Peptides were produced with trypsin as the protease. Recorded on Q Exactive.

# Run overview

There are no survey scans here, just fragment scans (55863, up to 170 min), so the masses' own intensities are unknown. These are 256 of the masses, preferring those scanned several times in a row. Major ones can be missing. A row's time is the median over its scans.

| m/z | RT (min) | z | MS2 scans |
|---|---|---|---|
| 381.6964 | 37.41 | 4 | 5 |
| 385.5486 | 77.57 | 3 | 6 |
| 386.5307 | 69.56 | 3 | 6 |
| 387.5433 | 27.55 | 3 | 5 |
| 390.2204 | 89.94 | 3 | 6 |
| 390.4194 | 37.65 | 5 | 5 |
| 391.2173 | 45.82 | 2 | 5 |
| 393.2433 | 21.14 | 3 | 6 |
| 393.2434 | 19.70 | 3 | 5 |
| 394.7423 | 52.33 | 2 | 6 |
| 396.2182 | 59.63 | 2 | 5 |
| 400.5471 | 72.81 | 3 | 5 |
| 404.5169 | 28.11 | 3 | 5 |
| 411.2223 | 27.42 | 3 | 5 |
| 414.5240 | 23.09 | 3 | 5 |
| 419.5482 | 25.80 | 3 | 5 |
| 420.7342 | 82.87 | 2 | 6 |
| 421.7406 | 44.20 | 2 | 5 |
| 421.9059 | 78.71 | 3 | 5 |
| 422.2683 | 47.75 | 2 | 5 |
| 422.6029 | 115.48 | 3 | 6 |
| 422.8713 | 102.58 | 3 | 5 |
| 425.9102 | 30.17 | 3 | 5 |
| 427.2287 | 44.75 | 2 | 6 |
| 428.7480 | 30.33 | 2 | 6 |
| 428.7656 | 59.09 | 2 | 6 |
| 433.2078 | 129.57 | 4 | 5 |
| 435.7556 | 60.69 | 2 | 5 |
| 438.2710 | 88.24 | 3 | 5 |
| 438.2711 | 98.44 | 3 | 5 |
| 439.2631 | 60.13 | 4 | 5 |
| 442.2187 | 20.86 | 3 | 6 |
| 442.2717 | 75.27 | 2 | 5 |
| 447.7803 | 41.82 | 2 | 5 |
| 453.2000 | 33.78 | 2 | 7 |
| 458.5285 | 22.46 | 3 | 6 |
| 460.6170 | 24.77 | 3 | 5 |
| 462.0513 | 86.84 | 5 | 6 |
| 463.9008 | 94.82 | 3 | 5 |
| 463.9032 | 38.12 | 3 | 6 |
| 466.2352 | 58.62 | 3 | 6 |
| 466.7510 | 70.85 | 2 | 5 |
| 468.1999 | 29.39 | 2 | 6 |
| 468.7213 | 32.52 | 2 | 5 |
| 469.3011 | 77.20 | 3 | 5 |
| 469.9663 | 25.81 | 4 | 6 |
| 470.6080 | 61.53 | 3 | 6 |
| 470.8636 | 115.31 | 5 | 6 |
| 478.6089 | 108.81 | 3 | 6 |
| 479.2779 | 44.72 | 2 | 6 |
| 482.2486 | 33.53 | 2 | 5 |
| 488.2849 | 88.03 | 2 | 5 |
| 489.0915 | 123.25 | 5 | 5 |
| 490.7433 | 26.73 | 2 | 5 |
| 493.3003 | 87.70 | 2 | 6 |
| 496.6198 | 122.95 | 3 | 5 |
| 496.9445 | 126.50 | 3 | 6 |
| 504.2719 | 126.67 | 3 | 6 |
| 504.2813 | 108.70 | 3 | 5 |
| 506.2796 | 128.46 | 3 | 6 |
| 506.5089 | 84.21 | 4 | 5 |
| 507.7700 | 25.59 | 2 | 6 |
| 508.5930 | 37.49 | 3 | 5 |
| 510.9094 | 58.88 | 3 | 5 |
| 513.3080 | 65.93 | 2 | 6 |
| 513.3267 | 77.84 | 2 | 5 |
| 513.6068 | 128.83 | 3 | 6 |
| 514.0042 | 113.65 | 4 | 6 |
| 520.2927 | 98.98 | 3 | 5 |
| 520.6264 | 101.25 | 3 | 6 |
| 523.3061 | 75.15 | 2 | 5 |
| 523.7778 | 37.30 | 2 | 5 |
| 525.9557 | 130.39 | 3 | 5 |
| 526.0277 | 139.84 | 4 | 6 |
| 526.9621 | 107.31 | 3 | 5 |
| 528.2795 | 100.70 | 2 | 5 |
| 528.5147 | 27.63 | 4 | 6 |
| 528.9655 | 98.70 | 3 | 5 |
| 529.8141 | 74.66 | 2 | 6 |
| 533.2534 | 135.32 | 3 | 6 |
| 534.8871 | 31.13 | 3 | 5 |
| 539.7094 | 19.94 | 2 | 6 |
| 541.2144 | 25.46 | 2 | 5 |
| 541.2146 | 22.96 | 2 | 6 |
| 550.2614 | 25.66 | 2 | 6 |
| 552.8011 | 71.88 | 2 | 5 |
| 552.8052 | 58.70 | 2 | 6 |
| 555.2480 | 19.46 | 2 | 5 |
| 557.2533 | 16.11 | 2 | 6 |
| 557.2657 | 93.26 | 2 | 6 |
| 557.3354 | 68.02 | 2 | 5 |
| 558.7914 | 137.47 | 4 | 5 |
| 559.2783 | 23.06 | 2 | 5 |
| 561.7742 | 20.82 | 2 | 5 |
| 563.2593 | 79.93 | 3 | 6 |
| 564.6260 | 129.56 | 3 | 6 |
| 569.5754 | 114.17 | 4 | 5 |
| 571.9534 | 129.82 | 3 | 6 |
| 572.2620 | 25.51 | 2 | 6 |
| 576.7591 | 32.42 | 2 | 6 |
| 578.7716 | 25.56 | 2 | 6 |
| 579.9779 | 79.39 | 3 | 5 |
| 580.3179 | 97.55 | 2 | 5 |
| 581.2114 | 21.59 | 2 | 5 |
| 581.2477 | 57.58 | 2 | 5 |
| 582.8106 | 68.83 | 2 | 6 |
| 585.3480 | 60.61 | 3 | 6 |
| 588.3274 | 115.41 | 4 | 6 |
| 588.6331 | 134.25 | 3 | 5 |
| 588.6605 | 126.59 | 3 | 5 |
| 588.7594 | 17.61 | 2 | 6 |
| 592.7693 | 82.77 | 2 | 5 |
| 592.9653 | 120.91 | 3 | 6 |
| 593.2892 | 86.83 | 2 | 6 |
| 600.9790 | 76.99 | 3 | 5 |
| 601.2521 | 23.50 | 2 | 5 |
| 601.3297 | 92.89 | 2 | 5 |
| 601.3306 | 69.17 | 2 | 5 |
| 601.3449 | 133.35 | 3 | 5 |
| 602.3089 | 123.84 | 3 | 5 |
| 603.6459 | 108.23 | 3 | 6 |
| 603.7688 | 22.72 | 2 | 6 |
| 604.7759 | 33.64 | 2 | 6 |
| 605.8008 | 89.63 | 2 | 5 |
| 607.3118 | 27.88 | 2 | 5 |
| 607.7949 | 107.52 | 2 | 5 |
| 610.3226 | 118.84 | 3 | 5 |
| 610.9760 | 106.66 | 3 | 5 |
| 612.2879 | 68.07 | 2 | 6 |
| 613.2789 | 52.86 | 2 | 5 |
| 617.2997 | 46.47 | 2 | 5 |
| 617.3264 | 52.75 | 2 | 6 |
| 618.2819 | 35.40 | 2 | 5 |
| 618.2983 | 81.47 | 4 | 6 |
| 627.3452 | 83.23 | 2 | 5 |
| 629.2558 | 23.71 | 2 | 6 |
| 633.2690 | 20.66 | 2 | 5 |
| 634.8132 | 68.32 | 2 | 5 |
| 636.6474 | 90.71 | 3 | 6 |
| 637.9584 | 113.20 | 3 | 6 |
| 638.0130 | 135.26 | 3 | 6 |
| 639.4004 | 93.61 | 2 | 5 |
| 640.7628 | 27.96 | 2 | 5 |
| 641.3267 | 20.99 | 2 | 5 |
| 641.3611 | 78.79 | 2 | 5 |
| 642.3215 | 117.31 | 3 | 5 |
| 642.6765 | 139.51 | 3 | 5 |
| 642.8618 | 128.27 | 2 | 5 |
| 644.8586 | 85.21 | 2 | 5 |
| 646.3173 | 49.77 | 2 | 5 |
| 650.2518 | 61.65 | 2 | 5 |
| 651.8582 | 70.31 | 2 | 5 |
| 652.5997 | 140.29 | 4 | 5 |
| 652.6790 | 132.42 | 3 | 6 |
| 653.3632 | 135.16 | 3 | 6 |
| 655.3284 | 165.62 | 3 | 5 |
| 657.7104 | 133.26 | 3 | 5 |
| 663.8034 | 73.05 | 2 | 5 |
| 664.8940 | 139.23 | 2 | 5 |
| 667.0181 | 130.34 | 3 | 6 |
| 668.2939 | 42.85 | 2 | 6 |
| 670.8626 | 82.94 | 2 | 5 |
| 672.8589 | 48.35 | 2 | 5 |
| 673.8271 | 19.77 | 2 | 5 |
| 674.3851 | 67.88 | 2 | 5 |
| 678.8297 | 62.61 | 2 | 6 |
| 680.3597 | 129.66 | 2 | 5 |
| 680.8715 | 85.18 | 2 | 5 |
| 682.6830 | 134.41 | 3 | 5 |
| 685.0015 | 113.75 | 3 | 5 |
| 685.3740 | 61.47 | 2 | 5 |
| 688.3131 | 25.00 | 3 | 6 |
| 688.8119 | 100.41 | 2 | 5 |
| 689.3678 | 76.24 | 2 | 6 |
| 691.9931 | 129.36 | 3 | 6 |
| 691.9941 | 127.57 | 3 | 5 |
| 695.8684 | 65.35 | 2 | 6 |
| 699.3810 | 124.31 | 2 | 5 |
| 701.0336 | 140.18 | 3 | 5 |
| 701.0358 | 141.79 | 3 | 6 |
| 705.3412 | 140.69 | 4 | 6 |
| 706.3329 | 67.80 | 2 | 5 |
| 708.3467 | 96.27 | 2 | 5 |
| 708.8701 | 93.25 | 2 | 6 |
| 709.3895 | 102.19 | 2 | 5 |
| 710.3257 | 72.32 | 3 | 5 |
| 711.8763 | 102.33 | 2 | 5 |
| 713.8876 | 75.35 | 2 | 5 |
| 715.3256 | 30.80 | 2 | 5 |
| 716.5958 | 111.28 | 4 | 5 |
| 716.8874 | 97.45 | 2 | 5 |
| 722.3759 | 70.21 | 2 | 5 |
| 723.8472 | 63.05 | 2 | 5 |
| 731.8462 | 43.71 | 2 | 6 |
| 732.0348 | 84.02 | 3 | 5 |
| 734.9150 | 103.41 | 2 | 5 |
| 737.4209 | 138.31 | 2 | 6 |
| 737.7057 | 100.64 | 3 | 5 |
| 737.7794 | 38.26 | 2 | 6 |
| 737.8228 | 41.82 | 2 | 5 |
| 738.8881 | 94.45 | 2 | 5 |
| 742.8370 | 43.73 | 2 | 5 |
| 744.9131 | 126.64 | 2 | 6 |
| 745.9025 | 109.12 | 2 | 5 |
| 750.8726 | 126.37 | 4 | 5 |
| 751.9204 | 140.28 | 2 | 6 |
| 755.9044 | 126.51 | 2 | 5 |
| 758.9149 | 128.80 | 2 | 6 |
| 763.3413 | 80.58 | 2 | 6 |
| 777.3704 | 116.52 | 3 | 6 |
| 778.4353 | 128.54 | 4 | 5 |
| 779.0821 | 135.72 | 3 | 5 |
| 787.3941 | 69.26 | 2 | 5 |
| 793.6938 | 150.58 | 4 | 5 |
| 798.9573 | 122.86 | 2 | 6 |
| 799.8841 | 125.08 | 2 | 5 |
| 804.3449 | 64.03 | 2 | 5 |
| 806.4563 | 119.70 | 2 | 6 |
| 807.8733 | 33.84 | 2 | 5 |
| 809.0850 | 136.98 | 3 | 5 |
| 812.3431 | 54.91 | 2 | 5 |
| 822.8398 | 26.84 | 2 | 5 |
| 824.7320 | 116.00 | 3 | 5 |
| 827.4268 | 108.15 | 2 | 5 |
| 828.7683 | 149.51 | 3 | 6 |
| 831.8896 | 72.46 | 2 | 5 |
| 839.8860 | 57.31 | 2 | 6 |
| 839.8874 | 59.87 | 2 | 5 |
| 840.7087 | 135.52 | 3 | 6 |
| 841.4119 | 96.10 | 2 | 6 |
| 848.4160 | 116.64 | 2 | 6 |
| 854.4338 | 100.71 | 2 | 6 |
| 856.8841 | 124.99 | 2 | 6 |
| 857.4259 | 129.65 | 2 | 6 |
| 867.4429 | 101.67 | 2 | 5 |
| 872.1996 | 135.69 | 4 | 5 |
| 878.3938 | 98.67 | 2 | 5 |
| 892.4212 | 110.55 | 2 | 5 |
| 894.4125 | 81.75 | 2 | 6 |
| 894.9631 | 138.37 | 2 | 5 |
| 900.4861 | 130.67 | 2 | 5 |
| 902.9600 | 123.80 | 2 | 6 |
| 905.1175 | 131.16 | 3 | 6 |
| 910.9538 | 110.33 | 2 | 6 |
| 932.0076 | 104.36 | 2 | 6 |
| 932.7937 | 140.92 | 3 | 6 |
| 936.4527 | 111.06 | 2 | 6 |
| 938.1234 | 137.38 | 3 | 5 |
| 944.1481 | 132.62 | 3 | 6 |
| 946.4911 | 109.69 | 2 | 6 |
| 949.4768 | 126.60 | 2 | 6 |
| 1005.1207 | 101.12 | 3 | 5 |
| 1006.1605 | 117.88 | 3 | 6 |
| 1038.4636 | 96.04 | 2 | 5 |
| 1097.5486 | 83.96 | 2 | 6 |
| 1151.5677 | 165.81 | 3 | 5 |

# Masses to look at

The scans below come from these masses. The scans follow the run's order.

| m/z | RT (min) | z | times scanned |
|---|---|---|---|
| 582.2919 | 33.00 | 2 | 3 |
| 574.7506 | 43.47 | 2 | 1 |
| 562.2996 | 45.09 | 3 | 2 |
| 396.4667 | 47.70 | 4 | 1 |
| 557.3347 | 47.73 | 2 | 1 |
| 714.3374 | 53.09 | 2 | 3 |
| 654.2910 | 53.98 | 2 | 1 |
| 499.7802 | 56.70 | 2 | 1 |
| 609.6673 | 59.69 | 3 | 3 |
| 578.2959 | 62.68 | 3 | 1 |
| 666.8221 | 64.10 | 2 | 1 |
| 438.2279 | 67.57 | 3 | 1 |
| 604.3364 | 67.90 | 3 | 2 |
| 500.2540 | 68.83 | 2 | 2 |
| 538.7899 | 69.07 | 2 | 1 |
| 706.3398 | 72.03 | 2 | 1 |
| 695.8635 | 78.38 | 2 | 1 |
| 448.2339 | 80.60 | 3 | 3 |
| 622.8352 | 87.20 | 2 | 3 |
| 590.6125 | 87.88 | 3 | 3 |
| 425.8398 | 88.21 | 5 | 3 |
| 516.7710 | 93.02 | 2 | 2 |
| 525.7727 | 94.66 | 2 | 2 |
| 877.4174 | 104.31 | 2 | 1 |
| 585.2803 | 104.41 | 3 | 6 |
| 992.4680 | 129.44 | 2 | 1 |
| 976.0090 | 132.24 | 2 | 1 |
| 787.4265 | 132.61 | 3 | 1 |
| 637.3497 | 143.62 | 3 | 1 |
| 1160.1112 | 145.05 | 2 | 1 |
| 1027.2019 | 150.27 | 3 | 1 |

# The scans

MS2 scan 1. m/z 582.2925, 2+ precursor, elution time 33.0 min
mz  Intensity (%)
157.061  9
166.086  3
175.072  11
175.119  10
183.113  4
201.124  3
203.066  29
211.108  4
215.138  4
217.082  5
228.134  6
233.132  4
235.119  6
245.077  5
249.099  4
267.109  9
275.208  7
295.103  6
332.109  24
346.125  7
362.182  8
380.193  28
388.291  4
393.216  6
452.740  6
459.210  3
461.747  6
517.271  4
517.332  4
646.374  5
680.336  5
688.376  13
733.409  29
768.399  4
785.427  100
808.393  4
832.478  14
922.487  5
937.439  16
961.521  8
Likeliest peptide: SDEVSQ(deam)ELKK (prob. 99%)
Peaks accounted for: 275.208 = y2; 388.291 = y3; 517.332 = y4; 646.374 = y5; 733.409 = y6; 832.478 = y7; 961.521 = y8; 203.066 = b2; 332.109 = b3; 175.072 = a2; 346.125 = int SQ(deam)E; 459.210 = int SQ(deam)EL

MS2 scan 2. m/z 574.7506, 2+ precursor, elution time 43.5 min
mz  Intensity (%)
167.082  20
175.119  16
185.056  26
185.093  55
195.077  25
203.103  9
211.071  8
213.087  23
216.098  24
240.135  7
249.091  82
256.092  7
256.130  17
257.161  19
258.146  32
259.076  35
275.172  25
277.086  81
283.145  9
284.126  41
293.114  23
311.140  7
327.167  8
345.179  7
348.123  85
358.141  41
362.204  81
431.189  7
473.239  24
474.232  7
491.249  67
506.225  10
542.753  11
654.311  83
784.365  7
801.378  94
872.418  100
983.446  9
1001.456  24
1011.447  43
Likeliest peptide: M(ox)EAFYESQK (prob. 99%)
Peaks accounted for: 275.172 = y2; 362.204 = y3; 491.249 = y4; 654.311 = y5; 801.378 = y6; 872.418 = y7; 1001.456 = y8; 277.086 = b2; 348.123 = b3; 257.161 = y2-H2O; 258.146 = y2-NH3; 345.179 = y3-NH3; 473.239 = y4-H2O; 983.446 = y8-H2O; 213.087 = b2-CH4SO; 259.076 = b2-H2O; 284.126 = b3-CH4SO; 249.091 = a2; 542.753 = parent-CH4SO^2; 216.098 = int SQ; 283.145 = int FY-CO; 293.114 = int YE; 311.140 = int FY

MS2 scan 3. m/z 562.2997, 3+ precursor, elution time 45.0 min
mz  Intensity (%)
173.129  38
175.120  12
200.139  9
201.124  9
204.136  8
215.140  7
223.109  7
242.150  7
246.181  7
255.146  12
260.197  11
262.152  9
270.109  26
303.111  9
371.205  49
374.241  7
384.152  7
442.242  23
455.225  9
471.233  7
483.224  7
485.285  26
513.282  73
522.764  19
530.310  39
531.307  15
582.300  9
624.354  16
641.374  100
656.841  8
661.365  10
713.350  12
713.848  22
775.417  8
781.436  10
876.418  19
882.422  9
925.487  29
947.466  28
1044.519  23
Likeliest peptide: RVDAAKPGDNVGMNIK (prob. 99%)
Peaks accounted for: 260.197 = y2; 374.241 = y3; 661.365 = y6; 775.417 = y7; 947.466 = y9; 1044.519 = y10; 522.764 = y10^2; 371.205 = b3; 442.242 = b4; 513.282 = b5; 641.374 = b6; 713.350 = b14^2; 624.354 = b6-NH3; 582.300 = b12-NH3^2; 485.285 = a5; 200.139 = int AK; 270.109 = int PGD; 303.111 = int GMN; 384.152 = int PGDN; 483.224 = int PGDNV

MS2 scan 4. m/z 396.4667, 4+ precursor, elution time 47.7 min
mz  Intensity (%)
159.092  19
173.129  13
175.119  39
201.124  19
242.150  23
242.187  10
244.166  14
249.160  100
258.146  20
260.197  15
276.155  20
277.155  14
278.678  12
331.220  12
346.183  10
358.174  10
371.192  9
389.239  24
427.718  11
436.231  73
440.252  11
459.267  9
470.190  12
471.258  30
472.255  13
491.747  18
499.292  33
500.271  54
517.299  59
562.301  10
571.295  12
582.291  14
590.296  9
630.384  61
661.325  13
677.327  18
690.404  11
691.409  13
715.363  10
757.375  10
Likeliest peptide: IKNDIQPWQERR (prob. 99%)
Peaks accounted for: 175.119 = y1; 331.220 = y2; 436.231 = y6^2; 242.187 = b2; 471.258 = b4; 562.301 = b9^2; 571.295 = y4-NH3; 757.375 = y5-NH3; 427.718 = y6-NH3^2; 491.747 = y7-NH3^2; 358.174 = int KND; 159.092 = imm(W)

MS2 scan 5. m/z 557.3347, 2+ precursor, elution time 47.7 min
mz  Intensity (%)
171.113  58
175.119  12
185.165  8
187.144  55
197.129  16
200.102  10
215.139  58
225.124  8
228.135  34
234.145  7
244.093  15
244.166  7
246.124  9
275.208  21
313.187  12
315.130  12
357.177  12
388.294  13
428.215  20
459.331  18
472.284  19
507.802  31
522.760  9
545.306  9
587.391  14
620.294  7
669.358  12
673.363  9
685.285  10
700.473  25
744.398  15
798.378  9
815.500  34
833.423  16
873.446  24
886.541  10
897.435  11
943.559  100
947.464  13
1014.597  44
Likeliest peptide: VAGADLQALKK (prob. 99%)
Peaks accounted for: 275.208 = y2; 388.294 = y3; 459.331 = y4; 587.391 = y5; 700.473 = y6; 815.500 = y7; 886.541 = y8; 943.559 = y9; 472.284 = y9^2; 1014.597 = y10; 507.802 = y10^2; 171.113 = b2; 228.135 = b3; 200.102 = int QA; 244.093 = int GAD; 313.187 = int LQA; 315.130 = int AGAD; 357.177 = int DLQ; 428.215 = int ADLQ

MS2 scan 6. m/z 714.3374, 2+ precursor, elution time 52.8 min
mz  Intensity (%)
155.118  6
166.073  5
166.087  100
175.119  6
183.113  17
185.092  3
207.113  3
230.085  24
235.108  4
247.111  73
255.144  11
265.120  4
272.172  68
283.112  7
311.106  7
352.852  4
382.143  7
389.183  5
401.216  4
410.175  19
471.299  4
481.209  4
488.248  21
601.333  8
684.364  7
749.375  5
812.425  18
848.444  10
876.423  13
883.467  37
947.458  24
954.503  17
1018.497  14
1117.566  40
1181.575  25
Likeliest peptide: VM(ox)YAAEM(ox)LSQPR (prob. 99%)
Peaks accounted for: 175.119 = y1; 272.172 = y2; 876.423 = y7; 947.458 = y8; 1018.497 = y9; 1181.575 = y10; 247.111 = b2; 410.175 = b3; 481.209 = b4; 255.144 = y2-NH3; 812.425 = y7-CH4SO; 883.467 = y8-CH4SO; 954.503 = y9-CH4SO; 1117.566 = y10-CH4SO; 183.113 = b2-CH4SO; 488.248 = b5-CH4SO; 207.113 = int YA-CO; 235.108 = int YA; 283.112 = int M(ox)Y-CO; 311.106 = int M(ox)Y; 382.143 = int M(ox)YA

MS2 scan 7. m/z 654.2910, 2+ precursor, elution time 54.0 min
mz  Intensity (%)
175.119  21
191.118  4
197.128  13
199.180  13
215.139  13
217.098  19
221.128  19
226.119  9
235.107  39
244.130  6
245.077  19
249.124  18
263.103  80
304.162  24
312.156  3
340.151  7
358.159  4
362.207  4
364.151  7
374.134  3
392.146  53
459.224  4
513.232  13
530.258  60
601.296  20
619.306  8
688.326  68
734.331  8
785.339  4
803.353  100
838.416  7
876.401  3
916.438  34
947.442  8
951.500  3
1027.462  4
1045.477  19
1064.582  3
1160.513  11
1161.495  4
Likeliest peptide: FDEIDSAPEER (prob. 99%)
Peaks accounted for: 175.119 = y1; 304.162 = y2; 530.258 = y4; 601.296 = y5; 688.326 = y6; 803.353 = y7; 916.438 = y8; 1045.477 = y9; 1160.513 = y10; 263.103 = b2; 392.146 = b3; 513.232 = y4-NH3; 785.339 = y7-H2O; 1027.462 = y9-H2O; 374.134 = b3-H2O; 235.107 = a2; 364.151 = a3; 245.077 = int DE; 340.151 = int DEI-H2O; 358.159 = int DEI

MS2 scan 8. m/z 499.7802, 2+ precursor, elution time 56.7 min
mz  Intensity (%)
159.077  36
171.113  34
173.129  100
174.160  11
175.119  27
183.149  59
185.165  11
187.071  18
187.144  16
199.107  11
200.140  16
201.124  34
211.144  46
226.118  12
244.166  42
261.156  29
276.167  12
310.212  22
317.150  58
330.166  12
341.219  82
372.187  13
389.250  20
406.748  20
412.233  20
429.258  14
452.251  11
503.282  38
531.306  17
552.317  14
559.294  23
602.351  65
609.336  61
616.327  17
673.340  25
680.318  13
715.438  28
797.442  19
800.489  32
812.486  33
Likeliest peptide: GEPLVLENK (prob. 90%)
Peaks accounted for: 261.156 = y2; 503.282 = y4; 602.351 = y5; 715.438 = y6; 812.486 = y7; 406.748 = y7^2; 187.071 = b2; 372.187 = y3-H2O; 159.077 = a2; 310.212 = int PLV

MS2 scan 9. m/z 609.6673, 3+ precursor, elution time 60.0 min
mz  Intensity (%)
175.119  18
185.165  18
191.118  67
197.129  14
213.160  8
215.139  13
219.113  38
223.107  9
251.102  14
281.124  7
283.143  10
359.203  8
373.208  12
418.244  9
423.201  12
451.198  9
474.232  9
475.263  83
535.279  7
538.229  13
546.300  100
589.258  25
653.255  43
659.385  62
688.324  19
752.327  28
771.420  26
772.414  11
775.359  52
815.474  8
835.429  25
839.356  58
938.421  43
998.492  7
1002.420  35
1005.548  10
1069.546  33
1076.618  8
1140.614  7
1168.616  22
Likeliest peptide: VIM(ox)RPSAPGSGVIAGGSVR (prob. 99%)
Peaks accounted for: 175.119 = y1; 418.244 = y4; 475.263 = y5; 546.300 = y6; 659.385 = y7; 815.474 = y9; 213.160 = b2; 771.420 = b7; 1069.546 = b11; 535.279 = b11^2; 1168.616 = b12; 1005.548 = b11-CH4SO; 185.165 = a2; 1140.614 = a12

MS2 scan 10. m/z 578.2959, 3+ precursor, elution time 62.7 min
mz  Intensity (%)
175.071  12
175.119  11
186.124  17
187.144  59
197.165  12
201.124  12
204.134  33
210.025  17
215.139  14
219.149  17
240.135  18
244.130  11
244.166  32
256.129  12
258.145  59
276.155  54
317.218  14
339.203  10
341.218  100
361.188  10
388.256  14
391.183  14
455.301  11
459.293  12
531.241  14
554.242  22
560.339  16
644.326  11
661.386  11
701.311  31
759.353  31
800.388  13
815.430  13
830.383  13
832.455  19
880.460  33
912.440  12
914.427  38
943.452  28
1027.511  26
Likeliest peptide: DKTDALDAAGNTTAAIGK (prob. 99%)
Peaks accounted for: 204.134 = y2; 317.218 = y3; 388.256 = y4; 459.293 = y5; 560.339 = y6; 661.386 = y7; 832.455 = y9; 244.130 = b2; 531.241 = b5; 644.326 = b6; 759.353 = b7; 830.383 = b8; 186.124 = y2-H2O; 815.430 = y9-NH3

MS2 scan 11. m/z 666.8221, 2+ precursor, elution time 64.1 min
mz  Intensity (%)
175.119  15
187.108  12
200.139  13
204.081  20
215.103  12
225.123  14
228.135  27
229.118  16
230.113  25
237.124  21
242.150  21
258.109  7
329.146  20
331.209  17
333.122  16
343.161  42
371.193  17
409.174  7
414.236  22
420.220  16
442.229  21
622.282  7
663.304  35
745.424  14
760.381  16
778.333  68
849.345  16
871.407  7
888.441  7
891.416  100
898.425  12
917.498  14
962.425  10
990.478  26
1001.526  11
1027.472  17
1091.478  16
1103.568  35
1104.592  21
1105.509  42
Likeliest peptide: GGIDVIDNEASSR (prob. 99%)
Peaks accounted for: 175.119 = y1; 420.220 = y4; 663.304 = y6; 778.333 = y7; 891.416 = y8; 990.478 = y9; 1105.509 = y10; 228.135 = b3; 343.161 = b4; 442.229 = b5; 200.139 = a3; 414.236 = a5; 187.108 = int DV-CO; 215.103 = int DV; 229.118 = int ID

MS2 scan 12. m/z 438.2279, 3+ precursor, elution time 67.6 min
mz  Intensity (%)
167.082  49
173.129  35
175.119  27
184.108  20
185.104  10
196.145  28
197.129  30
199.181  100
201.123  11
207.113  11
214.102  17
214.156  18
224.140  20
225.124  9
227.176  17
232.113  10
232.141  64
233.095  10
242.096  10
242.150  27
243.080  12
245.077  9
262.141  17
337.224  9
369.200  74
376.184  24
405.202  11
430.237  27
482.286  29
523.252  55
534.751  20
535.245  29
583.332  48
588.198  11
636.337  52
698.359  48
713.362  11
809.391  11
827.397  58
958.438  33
Likeliest peptide: LLQMEDTLHGR (prob. 99%)
Peaks accounted for: 175.119 = y1; 232.141 = y2; 369.200 = y3; 185.104 = y3^2; 482.286 = y4; 583.332 = y5; 698.359 = y6; 827.397 = y7; 958.438 = y8; 227.176 = b2; 809.391 = y7-H2O; 405.202 = y7-H2O^2; 534.751 = y9-H2O^2; 535.245 = y9-NH3^2; 337.224 = b3-H2O; 199.181 = a2; 214.156 = int LQ-CO; 242.150 = int LQ; 245.077 = int ED

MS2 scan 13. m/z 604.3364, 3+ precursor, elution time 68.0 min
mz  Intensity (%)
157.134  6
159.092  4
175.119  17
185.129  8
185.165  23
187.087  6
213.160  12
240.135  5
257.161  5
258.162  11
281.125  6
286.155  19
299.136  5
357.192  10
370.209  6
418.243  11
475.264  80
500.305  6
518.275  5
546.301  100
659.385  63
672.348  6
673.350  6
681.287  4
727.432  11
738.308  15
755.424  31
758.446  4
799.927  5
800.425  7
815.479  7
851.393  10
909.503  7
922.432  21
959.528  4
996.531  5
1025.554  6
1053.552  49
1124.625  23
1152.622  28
Compared with scan 9, this peptide measures about 15.99 Da lighter. Recurring here: scan 9's b2, y1, y4, y5, y6, y7 and y9. Moved by the same mass: that scan's b7 to 755.424, b11 to 1053.552, b12 to 1152.622.
Likeliest peptide: VIMRPSAPGSGVIAGGSVR (prob. 99%)
Peaks accounted for: 175.119 = y1; 418.243 = y4; 475.264 = y5; 546.301 = y6; 659.385 = y7; 758.446 = y8; 815.479 = y9; 959.528 = y11; 799.927 = y17^2; 213.160 = b2; 500.305 = b4; 755.424 = b7; 909.503 = b9; 996.531 = b10; 1053.552 = b11; 1152.622 = b12; 257.161 = y2-NH3; 518.275 = b11-H2O^2; 185.165 = a2; 727.432 = a7; 1025.554 = a11; 1124.625 = a12; 157.134 = int IA-CO; 185.129 = int IA; 299.136 = int PGSG; 800.425 = y17^2+i

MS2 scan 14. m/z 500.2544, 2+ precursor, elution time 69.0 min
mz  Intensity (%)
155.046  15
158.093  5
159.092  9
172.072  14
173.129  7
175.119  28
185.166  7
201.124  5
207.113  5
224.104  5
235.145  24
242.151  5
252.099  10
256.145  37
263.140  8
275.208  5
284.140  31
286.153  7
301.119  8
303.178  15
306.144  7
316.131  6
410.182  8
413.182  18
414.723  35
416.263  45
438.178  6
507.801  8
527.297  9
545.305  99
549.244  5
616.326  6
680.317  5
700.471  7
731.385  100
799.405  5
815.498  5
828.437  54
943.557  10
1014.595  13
Likeliest peptide: GNPWEIQR (prob. 99%)
Peaks accounted for: 175.119 = y1; 303.178 = y2; 416.263 = y3; 545.305 = y4; 731.385 = y5; 828.437 = y6; 414.723 = y6^2; 172.072 = b2; 158.093 = y1-NH3; 286.153 = y2-NH3; 527.297 = y4-H2O; 155.046 = b2-NH3; 252.099 = b3-NH3; 438.178 = b4-NH3; 242.151 = int IQ; 256.145 = int PW-CO; 284.140 = int PW; 316.131 = int WE; 413.182 = int PWE; 159.092 = imm(W)

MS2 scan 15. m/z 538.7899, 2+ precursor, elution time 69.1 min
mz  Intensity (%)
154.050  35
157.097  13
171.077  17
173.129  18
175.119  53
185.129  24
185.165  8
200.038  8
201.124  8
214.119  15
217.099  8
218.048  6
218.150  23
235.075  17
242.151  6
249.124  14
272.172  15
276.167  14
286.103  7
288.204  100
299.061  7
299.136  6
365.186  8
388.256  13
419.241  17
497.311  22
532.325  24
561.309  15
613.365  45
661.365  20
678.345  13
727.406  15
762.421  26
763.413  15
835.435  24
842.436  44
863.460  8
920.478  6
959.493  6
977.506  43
Likeliest peptide: no confident match

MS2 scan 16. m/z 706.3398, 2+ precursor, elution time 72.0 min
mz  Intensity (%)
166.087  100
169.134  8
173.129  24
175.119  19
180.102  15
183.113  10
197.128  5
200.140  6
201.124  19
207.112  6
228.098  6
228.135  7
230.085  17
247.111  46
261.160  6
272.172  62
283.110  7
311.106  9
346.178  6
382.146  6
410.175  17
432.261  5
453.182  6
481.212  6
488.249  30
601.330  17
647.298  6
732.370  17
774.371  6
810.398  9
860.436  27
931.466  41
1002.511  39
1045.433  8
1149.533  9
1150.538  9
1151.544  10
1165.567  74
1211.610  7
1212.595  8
Relative to scan 6, the neutral mass is about 16.00 Da lighter. Shared peaks include scan 6's b2, b3, b4, y1 and y2. Shifted by that mass: that scan's y7 to 860.436, y8 to 931.466, y9 to 1002.511, y10 to 1165.567.
Likeliest peptide: VM(ox)YAAEMLSQPR (prob. 99%)
Peaks accounted for: 175.119 = y1; 272.172 = y2; 860.436 = y7; 931.466 = y8; 1002.511 = y9; 1165.567 = y10; 247.111 = b2; 410.175 = b3; 481.212 = b4; 183.113 = b2-CH4SO; 346.178 = b3-CH4SO; 488.249 = b5-CH4SO; 173.129 = int LS-CO; 201.124 = int LS; 283.110 = int M(ox)Y-CO; 311.106 = int M(ox)Y; 382.146 = int M(ox)YA; 453.182 = int M(ox)YAA

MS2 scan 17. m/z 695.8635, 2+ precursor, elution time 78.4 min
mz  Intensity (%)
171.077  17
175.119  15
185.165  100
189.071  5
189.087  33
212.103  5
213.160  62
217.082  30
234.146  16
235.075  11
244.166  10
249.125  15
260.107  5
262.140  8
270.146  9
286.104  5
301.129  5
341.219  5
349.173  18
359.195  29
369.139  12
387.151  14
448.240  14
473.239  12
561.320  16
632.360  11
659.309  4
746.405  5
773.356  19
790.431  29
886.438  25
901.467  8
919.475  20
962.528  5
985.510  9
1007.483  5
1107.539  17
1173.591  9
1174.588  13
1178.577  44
Likeliest peptide: VIAGMEGTALVDSK (prob. 99%)
Peaks accounted for: 234.146 = y2; 349.173 = y3; 448.240 = y4; 561.320 = y5; 632.360 = y6; 790.431 = y8; 919.475 = y9; 1107.539 = y11; 1178.577 = y12; 213.160 = b2; 341.219 = b4; 901.467 = y9-H2O; 185.165 = a2; 189.071 = int GM; 260.107 = int AGM

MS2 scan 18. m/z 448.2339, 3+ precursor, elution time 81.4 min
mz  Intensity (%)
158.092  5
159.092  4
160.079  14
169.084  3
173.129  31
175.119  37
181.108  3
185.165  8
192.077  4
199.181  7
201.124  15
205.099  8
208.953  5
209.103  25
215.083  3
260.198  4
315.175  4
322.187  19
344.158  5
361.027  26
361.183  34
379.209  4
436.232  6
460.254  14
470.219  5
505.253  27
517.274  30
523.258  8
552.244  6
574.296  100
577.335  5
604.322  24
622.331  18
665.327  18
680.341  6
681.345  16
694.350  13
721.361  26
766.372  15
Likeliest peptide: AHGGLSVFGGVGER (prob. 99%)
Peaks accounted for: 175.119 = y1; 361.183 = y3; 460.254 = y4; 517.274 = y5; 574.296 = y6; 721.361 = y7; 209.103 = b2; 436.232 = b5; 523.258 = b6; 622.331 = b7; 158.092 = y1-NH3; 344.158 = y3-NH3; 505.253 = b6-H2O; 604.322 = b7-H2O; 181.108 = a2; 173.129 = int LS-CO; 201.124 = int LS; 205.099 = int FG

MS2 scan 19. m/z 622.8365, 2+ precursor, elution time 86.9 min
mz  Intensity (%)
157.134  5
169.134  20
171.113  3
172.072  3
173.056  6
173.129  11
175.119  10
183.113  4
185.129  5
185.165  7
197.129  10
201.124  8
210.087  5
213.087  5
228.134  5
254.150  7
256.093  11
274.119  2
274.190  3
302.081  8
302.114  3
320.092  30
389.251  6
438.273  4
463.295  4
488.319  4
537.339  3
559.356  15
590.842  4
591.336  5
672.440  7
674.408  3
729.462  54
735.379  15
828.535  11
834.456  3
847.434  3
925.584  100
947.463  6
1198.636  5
Likeliest peptide: DGM(ox)PVGLAVTLR (prob. 98%)
Peaks accounted for: 175.119 = y1; 389.251 = y3; 488.319 = y4; 559.356 = y5; 672.440 = y6; 729.462 = y7; 828.535 = y8; 925.584 = y9; 463.295 = y9^2; 173.056 = b2; 320.092 = b3; 256.093 = b3-CH4SO; 302.081 = b3-H2O; 590.842 = parent-CH4SO^2; 157.134 = int LA-CO; 169.134 = int PV-CO; 171.113 = int GL; 173.129 = int VT-CO; 183.113 = int VT-H2O; 185.129 = int LA; 197.129 = int PV; 201.124 = int VT; 254.150 = int PVG; 438.273 = int PVGLA; 537.339 = int PVGLAV

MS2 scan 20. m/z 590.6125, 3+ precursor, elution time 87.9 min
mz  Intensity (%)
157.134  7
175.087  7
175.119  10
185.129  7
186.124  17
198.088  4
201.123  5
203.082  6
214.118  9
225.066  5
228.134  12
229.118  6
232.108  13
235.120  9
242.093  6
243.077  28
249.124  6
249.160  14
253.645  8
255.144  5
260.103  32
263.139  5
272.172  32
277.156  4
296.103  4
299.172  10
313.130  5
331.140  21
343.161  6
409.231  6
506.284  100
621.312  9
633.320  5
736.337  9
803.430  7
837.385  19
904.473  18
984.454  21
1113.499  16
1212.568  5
Likeliest peptide: GW(ox)ALNVEFTDDPHPR (prob. 75%)
Peaks accounted for: 175.119 = y1; 272.172 = y2; 409.231 = y3; 506.284 = y4; 253.645 = y4^2; 621.312 = y5; 736.337 = y6; 837.385 = y7; 984.454 = y8; 1113.499 = y9; 1212.568 = y10; 260.103 = b2; 331.140 = b3; 255.144 = y2-NH3; 242.093 = b2-H2O; 313.130 = b3-H2O; 232.108 = a2; 157.134 = int AL-CO; 185.129 = int AL; 186.124 = int NV-CO; 201.123 = int VE-CO; 214.118 = int NV; 228.134 = int LN; 229.118 = int VE; 235.120 = int PH; 249.124 = int FT; 299.172 = int ALN; 343.161 = int NVE

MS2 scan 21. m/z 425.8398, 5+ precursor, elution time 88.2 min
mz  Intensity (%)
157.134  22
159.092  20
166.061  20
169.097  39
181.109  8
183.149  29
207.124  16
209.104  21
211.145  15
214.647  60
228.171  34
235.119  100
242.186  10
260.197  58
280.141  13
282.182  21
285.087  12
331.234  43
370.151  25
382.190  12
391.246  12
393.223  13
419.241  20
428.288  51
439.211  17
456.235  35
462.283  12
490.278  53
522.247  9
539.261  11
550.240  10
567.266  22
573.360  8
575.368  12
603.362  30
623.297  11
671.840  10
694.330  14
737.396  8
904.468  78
Likeliest peptide: VKPIAHAIWDPHFGQPAIK (prob. 60%)
Peaks accounted for: 260.197 = y2; 331.234 = y3; 428.288 = y4; 214.647 = y4^2; 228.171 = b2; 242.186 = y2-H2O; 211.145 = b2-NH3; 280.141 = int AHA; 282.182 = int PIA; 382.190 = int PHF; 393.223 = int IAHA; 419.241 = int PIAH; 439.211 = int PHFG; 490.278 = int PIAHA; 567.266 = int PHFGQ; 603.362 = int PIAHAI; 159.092 = imm(W)

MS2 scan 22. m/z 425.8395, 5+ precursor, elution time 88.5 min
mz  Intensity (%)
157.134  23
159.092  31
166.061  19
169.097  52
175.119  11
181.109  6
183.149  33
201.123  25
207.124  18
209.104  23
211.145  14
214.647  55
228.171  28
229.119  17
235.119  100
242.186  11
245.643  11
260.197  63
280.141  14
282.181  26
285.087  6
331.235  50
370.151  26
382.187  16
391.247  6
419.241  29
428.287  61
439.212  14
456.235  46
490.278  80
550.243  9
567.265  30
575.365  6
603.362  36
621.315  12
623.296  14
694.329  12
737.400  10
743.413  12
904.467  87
Likeliest peptide: VKPIAHAIWDPHFGQPAIK (prob. 60%)
Peaks accounted for: 260.197 = y2; 331.235 = y3; 428.287 = y4; 214.647 = y4^2; 228.171 = b2; 242.186 = y2-H2O; 743.413 = y7-NH3; 211.145 = b2-NH3; 280.141 = int AHA; 282.181 = int PIA; 382.187 = int PHF; 419.241 = int PIAH; 439.212 = int PHFG; 490.278 = int PIAHA; 567.265 = int PHFGQ; 603.362 = int PIAHAI; 159.092 = imm(W)

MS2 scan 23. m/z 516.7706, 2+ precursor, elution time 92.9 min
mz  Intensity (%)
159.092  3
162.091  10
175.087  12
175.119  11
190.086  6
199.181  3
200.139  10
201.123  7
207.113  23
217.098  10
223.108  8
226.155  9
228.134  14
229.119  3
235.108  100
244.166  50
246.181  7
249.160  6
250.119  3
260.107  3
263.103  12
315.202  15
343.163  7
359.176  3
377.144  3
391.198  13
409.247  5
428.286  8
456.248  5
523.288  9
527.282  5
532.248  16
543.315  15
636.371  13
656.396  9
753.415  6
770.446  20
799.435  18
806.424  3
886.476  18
Likeliest peptide: DFNIDLAPK (prob. 99%)
Peaks accounted for: 244.166 = y2; 315.202 = y3; 428.286 = y4; 543.315 = y5; 656.396 = y6; 770.446 = y7; 263.103 = b2; 377.144 = b3; 226.155 = y2-H2O; 753.415 = y7-NH3; 235.108 = a2; 200.139 = int NI-CO; 201.123 = int ID-CO; 228.134 = int NI; 229.119 = int ID; 343.163 = int NID; 456.248 = int NIDL

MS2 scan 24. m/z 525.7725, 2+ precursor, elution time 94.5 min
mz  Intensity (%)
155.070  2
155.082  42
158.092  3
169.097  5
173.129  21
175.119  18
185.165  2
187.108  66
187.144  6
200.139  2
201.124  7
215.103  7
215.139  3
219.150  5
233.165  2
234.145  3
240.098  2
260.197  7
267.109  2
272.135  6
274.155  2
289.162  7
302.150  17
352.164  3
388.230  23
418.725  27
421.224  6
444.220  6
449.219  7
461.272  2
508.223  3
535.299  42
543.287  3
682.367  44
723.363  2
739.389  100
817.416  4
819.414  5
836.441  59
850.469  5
Likeliest peptide: DVPGFFVNR (prob. 99%)
Peaks accounted for: 175.119 = y1; 289.162 = y2; 388.230 = y3; 535.299 = y4; 682.367 = y5; 739.389 = y6; 836.441 = y7; 418.725 = y7^2; 215.103 = b2; 158.092 = y1-NH3; 272.135 = y2-NH3; 819.414 = y7-NH3; 187.108 = a2; 155.082 = int PG; 302.150 = int PGF; 352.164 = int GFF; 449.219 = int PGFF

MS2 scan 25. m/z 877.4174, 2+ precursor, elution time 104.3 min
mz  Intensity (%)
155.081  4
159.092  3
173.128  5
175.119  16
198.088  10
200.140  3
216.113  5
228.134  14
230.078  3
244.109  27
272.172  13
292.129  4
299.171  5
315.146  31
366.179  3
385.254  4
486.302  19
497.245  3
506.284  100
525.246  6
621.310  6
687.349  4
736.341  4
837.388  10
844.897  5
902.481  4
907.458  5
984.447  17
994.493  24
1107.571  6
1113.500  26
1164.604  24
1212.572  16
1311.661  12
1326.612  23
Likeliest peptide: GWALNVEFTDDPHPR (prob. 99%)
Peaks accounted for: 175.119 = y1; 272.172 = y2; 506.284 = y4; 621.310 = y5; 736.341 = y6; 837.388 = y7; 984.447 = y8; 1113.500 = y9; 1212.572 = y10; 1326.612 = y11; 244.109 = b2; 315.146 = b3; 525.246 = b5-NH3; 216.113 = a2; 200.140 = int LN-CO; 228.134 = int LN; 299.171 = int ALN; 159.092 = imm(W)

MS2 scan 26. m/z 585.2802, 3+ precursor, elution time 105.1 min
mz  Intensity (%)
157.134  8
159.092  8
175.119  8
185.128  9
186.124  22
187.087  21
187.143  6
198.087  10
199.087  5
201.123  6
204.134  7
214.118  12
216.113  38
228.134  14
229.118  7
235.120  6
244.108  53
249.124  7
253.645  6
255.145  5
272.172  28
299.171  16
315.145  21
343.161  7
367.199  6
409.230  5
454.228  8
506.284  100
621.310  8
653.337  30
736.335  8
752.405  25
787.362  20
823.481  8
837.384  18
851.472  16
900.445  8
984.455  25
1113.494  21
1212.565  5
Same neutral mass as scan 25, at another charge. The peaks in common include scan 25's y2, y4, y5, y6, y7, y8, y9 and y10.
Likeliest peptide: GWALNVEFTDDPHPR (prob. 99%)
Peaks accounted for: 175.119 = y1; 272.172 = y2; 409.230 = y3; 506.284 = y4; 253.645 = y4^2; 621.310 = y5; 736.335 = y6; 837.384 = y7; 984.455 = y8; 1113.494 = y9; 1212.565 = y10; 244.108 = b2; 315.145 = b3; 255.145 = y2-NH3; 216.113 = a2; 157.134 = int AL-CO; 185.128 = int AL; 186.124 = int NV-CO; 201.123 = int VE-CO; 214.118 = int NV; 228.134 = int LN; 229.118 = int VE; 235.120 = int PH; 249.124 = int FT; 299.171 = int ALN; 343.161 = int NVE; 159.092 = imm(W)

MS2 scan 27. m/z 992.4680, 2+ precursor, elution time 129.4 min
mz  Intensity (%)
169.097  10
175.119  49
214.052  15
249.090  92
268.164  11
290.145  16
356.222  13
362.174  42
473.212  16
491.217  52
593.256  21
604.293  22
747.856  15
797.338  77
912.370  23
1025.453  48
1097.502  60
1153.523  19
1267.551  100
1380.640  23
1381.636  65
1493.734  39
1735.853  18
Likeliest peptide: TM(ox)LELLNQLDGFSSEDR (prob. 99%)
Peaks accounted for: 175.119 = y1; 290.145 = y2; 593.256 = y5; 797.338 = y7; 912.370 = y8; 1025.453 = y9; 1153.523 = y10; 1267.551 = y11; 1380.640 = y12; 1493.734 = y13; 1735.853 = y15; 249.090 = b2; 362.174 = b3; 491.217 = b4; 604.293 = b5; 473.212 = b4-H2O

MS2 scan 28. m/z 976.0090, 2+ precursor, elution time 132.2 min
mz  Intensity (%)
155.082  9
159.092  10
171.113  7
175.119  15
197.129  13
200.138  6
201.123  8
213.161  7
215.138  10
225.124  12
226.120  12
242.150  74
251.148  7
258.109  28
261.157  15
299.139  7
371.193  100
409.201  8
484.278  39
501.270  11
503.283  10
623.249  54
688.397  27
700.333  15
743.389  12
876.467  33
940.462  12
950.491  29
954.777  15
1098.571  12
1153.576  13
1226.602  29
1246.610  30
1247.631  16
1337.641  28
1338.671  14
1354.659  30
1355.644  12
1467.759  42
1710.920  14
Likeliest peptide: IQELLQEFFDGKELNK (prob. 99%)
Peaks accounted for: 261.157 = y2; 503.283 = y4; 688.397 = y6; 950.491 = y8; 1226.602 = y10; 1354.659 = y11; 1467.759 = y12; 242.150 = b2; 371.193 = b3; 484.278 = b4; 1337.641 = y11-NH3; 225.124 = b2-NH3; 1246.610 = b10-NH3; 258.109 = int QE

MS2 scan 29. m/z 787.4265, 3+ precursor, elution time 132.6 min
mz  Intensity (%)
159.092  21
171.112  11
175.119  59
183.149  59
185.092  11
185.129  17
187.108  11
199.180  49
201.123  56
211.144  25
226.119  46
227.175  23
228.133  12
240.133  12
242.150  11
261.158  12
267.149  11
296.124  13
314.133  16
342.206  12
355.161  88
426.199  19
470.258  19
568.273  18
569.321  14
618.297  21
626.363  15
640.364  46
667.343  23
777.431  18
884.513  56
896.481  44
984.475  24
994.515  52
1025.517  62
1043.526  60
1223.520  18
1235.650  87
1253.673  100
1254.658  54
Likeliest peptide: LLDAGVAPQEIPLPHEFLMNR (prob. 50%)
Peaks accounted for: 175.119 = y1; 267.149 = y4^2; 1043.526 = y8; 896.481 = y15^2; 227.175 = b2; 342.206 = b3; 470.258 = b5; 569.321 = b6; 640.364 = b7; 994.515 = b10; 1025.517 = y8-H2O; 1235.650 = y10-H2O; 199.180 = a2; 171.112 = int VA; 183.149 = int IP-CO; 211.144 = int IP; 226.119 = int PQ; 228.133 = int AGV; 261.158 = int FL; 355.161 = int PQE; 426.199 = int APQE

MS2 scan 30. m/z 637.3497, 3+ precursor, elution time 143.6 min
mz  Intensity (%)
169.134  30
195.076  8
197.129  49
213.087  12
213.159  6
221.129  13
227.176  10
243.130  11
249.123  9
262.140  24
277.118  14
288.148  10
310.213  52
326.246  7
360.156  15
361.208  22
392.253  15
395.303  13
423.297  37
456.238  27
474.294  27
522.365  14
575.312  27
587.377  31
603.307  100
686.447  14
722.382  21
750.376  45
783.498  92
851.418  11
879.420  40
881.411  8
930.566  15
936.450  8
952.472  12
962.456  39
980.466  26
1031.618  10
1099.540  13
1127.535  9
Likeliest peptide: RMPAFFETFPVILVDK (prob. 90%)
Peaks accounted for: 262.140 = y2; 361.208 = y3; 474.294 = y4; 587.377 = y5; 686.447 = y6; 783.498 = y7; 392.253 = y7^2; 930.566 = y8; 1031.618 = y9; 288.148 = b2; 456.238 = b4; 603.307 = b5; 750.376 = b6; 879.420 = b7; 980.466 = b8; 1127.535 = b9; 962.456 = b8-H2O; 575.312 = a5; 722.382 = a6; 851.418 = a7; 952.472 = a8; 1099.540 = a9; 169.134 = int PV-CO; 197.129 = int PV; 213.159 = int VI; 221.129 = int TF-CO; 227.176 = int IL; 249.123 = int TF; 277.118 = int FE; 310.213 = int PVI; 326.246 = int VIL; 423.297 = int PVIL; 522.365 = int PVILV

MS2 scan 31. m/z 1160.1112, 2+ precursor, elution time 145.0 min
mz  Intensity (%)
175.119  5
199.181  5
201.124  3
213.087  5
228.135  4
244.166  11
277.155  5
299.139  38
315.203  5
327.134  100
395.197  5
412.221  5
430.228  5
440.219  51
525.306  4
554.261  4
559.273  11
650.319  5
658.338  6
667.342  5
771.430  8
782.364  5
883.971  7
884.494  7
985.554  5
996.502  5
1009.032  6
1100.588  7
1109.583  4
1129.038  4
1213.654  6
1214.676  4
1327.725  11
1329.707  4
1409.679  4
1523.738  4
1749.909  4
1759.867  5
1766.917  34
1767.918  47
Likeliest peptide: YYLLPDNLNLDTLLVEDAPK (prob. 99%)
Peaks accounted for: 244.166 = y2; 315.203 = y3; 430.228 = y4; 559.273 = y5; 658.338 = y6; 771.430 = y7; 884.494 = y8; 985.554 = y9; 1100.588 = y10; 1213.654 = y11; 1327.725 = y12; 1766.917 = y16; 883.971 = y16^2; 327.134 = b2; 440.219 = b3; 1749.909 = y16-NH3; 299.139 = a2; 412.221 = a3; 213.087 = int PD; 228.135 = int NL; 277.155 = int YL; 554.261 = int PDNLN; 667.342 = int PDNLNL; 1767.918 = y16+i

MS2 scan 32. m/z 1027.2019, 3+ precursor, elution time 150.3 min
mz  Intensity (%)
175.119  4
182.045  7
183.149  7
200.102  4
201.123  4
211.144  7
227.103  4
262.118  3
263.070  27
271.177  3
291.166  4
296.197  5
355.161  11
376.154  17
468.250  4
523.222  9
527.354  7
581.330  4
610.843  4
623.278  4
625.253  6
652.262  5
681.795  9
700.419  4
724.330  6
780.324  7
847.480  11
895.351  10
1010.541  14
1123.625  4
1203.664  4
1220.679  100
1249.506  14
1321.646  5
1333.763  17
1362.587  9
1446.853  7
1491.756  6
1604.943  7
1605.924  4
Likeliest peptide: DM(ox)IFEQDPEQILSAILPLYFNGQILR (prob. 99%)
Peaks accounted for: 175.119 = y1; 847.480 = y7; 1010.541 = y8; 1123.625 = y9; 1220.679 = y10; 610.843 = y10^2; 1333.763 = y11; 1446.853 = y12; 263.070 = b2; 376.154 = b3; 523.222 = b4; 652.262 = b5; 780.324 = b6; 895.351 = b7; 1249.506 = b10; 1362.587 = b11; 271.177 = y2-NH3; 183.149 = int LP-CO; 201.123 = int LS; 211.144 = int LP; 227.103 = int PE; 262.118 = int FN; 355.161 = int PEQ; 581.330 = int PEQIL

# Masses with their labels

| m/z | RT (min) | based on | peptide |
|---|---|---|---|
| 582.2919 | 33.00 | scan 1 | SDEVSQ(deam)ELKK |
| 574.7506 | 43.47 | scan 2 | M(ox)EAFYESQK |
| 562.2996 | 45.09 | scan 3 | RVDAAKPGDNVGMNIK |
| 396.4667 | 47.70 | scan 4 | IKNDIQPWQERR |
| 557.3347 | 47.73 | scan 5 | VAGADLQALKK |
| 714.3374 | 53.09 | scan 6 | VM(ox)YAAEM(ox)LSQPR |
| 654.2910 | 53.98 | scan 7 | FDEIDSAPEER |
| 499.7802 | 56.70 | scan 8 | GEPLVLENK |
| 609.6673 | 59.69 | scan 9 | VIM(ox)RPSAPGSGVIAGGSVR |
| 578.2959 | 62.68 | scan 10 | DKTDALDAAGNTTAAIGK |
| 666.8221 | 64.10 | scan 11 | GGIDVIDNEASSR |
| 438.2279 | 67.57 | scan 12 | LLQMEDTLHGR |
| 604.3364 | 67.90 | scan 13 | VIMRPSAPGSGVIAGGSVR |
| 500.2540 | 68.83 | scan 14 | GNPWEIQR |
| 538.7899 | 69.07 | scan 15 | no label |
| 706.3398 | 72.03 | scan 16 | VM(ox)YAAEMLSQPR |
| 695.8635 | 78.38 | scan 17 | VIAGMEGTALVDSK |
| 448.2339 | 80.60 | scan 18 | AHGGLSVFGGVGER |
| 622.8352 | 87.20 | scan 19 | DGM(ox)PVGLAVTLR |
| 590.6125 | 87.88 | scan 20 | GW(ox)ALNVEFTDDPHPR (uncertain) |
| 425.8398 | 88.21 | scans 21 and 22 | VKPIAHAIWDPHFGQPAIK (uncertain) |
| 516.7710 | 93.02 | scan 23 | DFNIDLAPK |
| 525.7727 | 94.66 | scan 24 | DVPGFFVNR |
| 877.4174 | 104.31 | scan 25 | GWALNVEFTDDPHPR |
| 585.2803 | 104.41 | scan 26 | GWALNVEFTDDPHPR |
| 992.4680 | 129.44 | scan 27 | TM(ox)LELLNQLDGFSSEDR |
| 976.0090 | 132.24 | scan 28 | IQELLQEFFDGKELNK |
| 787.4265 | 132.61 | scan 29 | LLDAGVAPQEIPLPHEFLMNR (uncertain) |
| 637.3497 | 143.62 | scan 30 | RMPAFFETFPVILVDK |
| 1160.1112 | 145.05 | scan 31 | YYLLPDNLNLDTLLVEDAPK |
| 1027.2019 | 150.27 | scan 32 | DM(ox)IFEQDPEQILSAILPLYFNGQILR |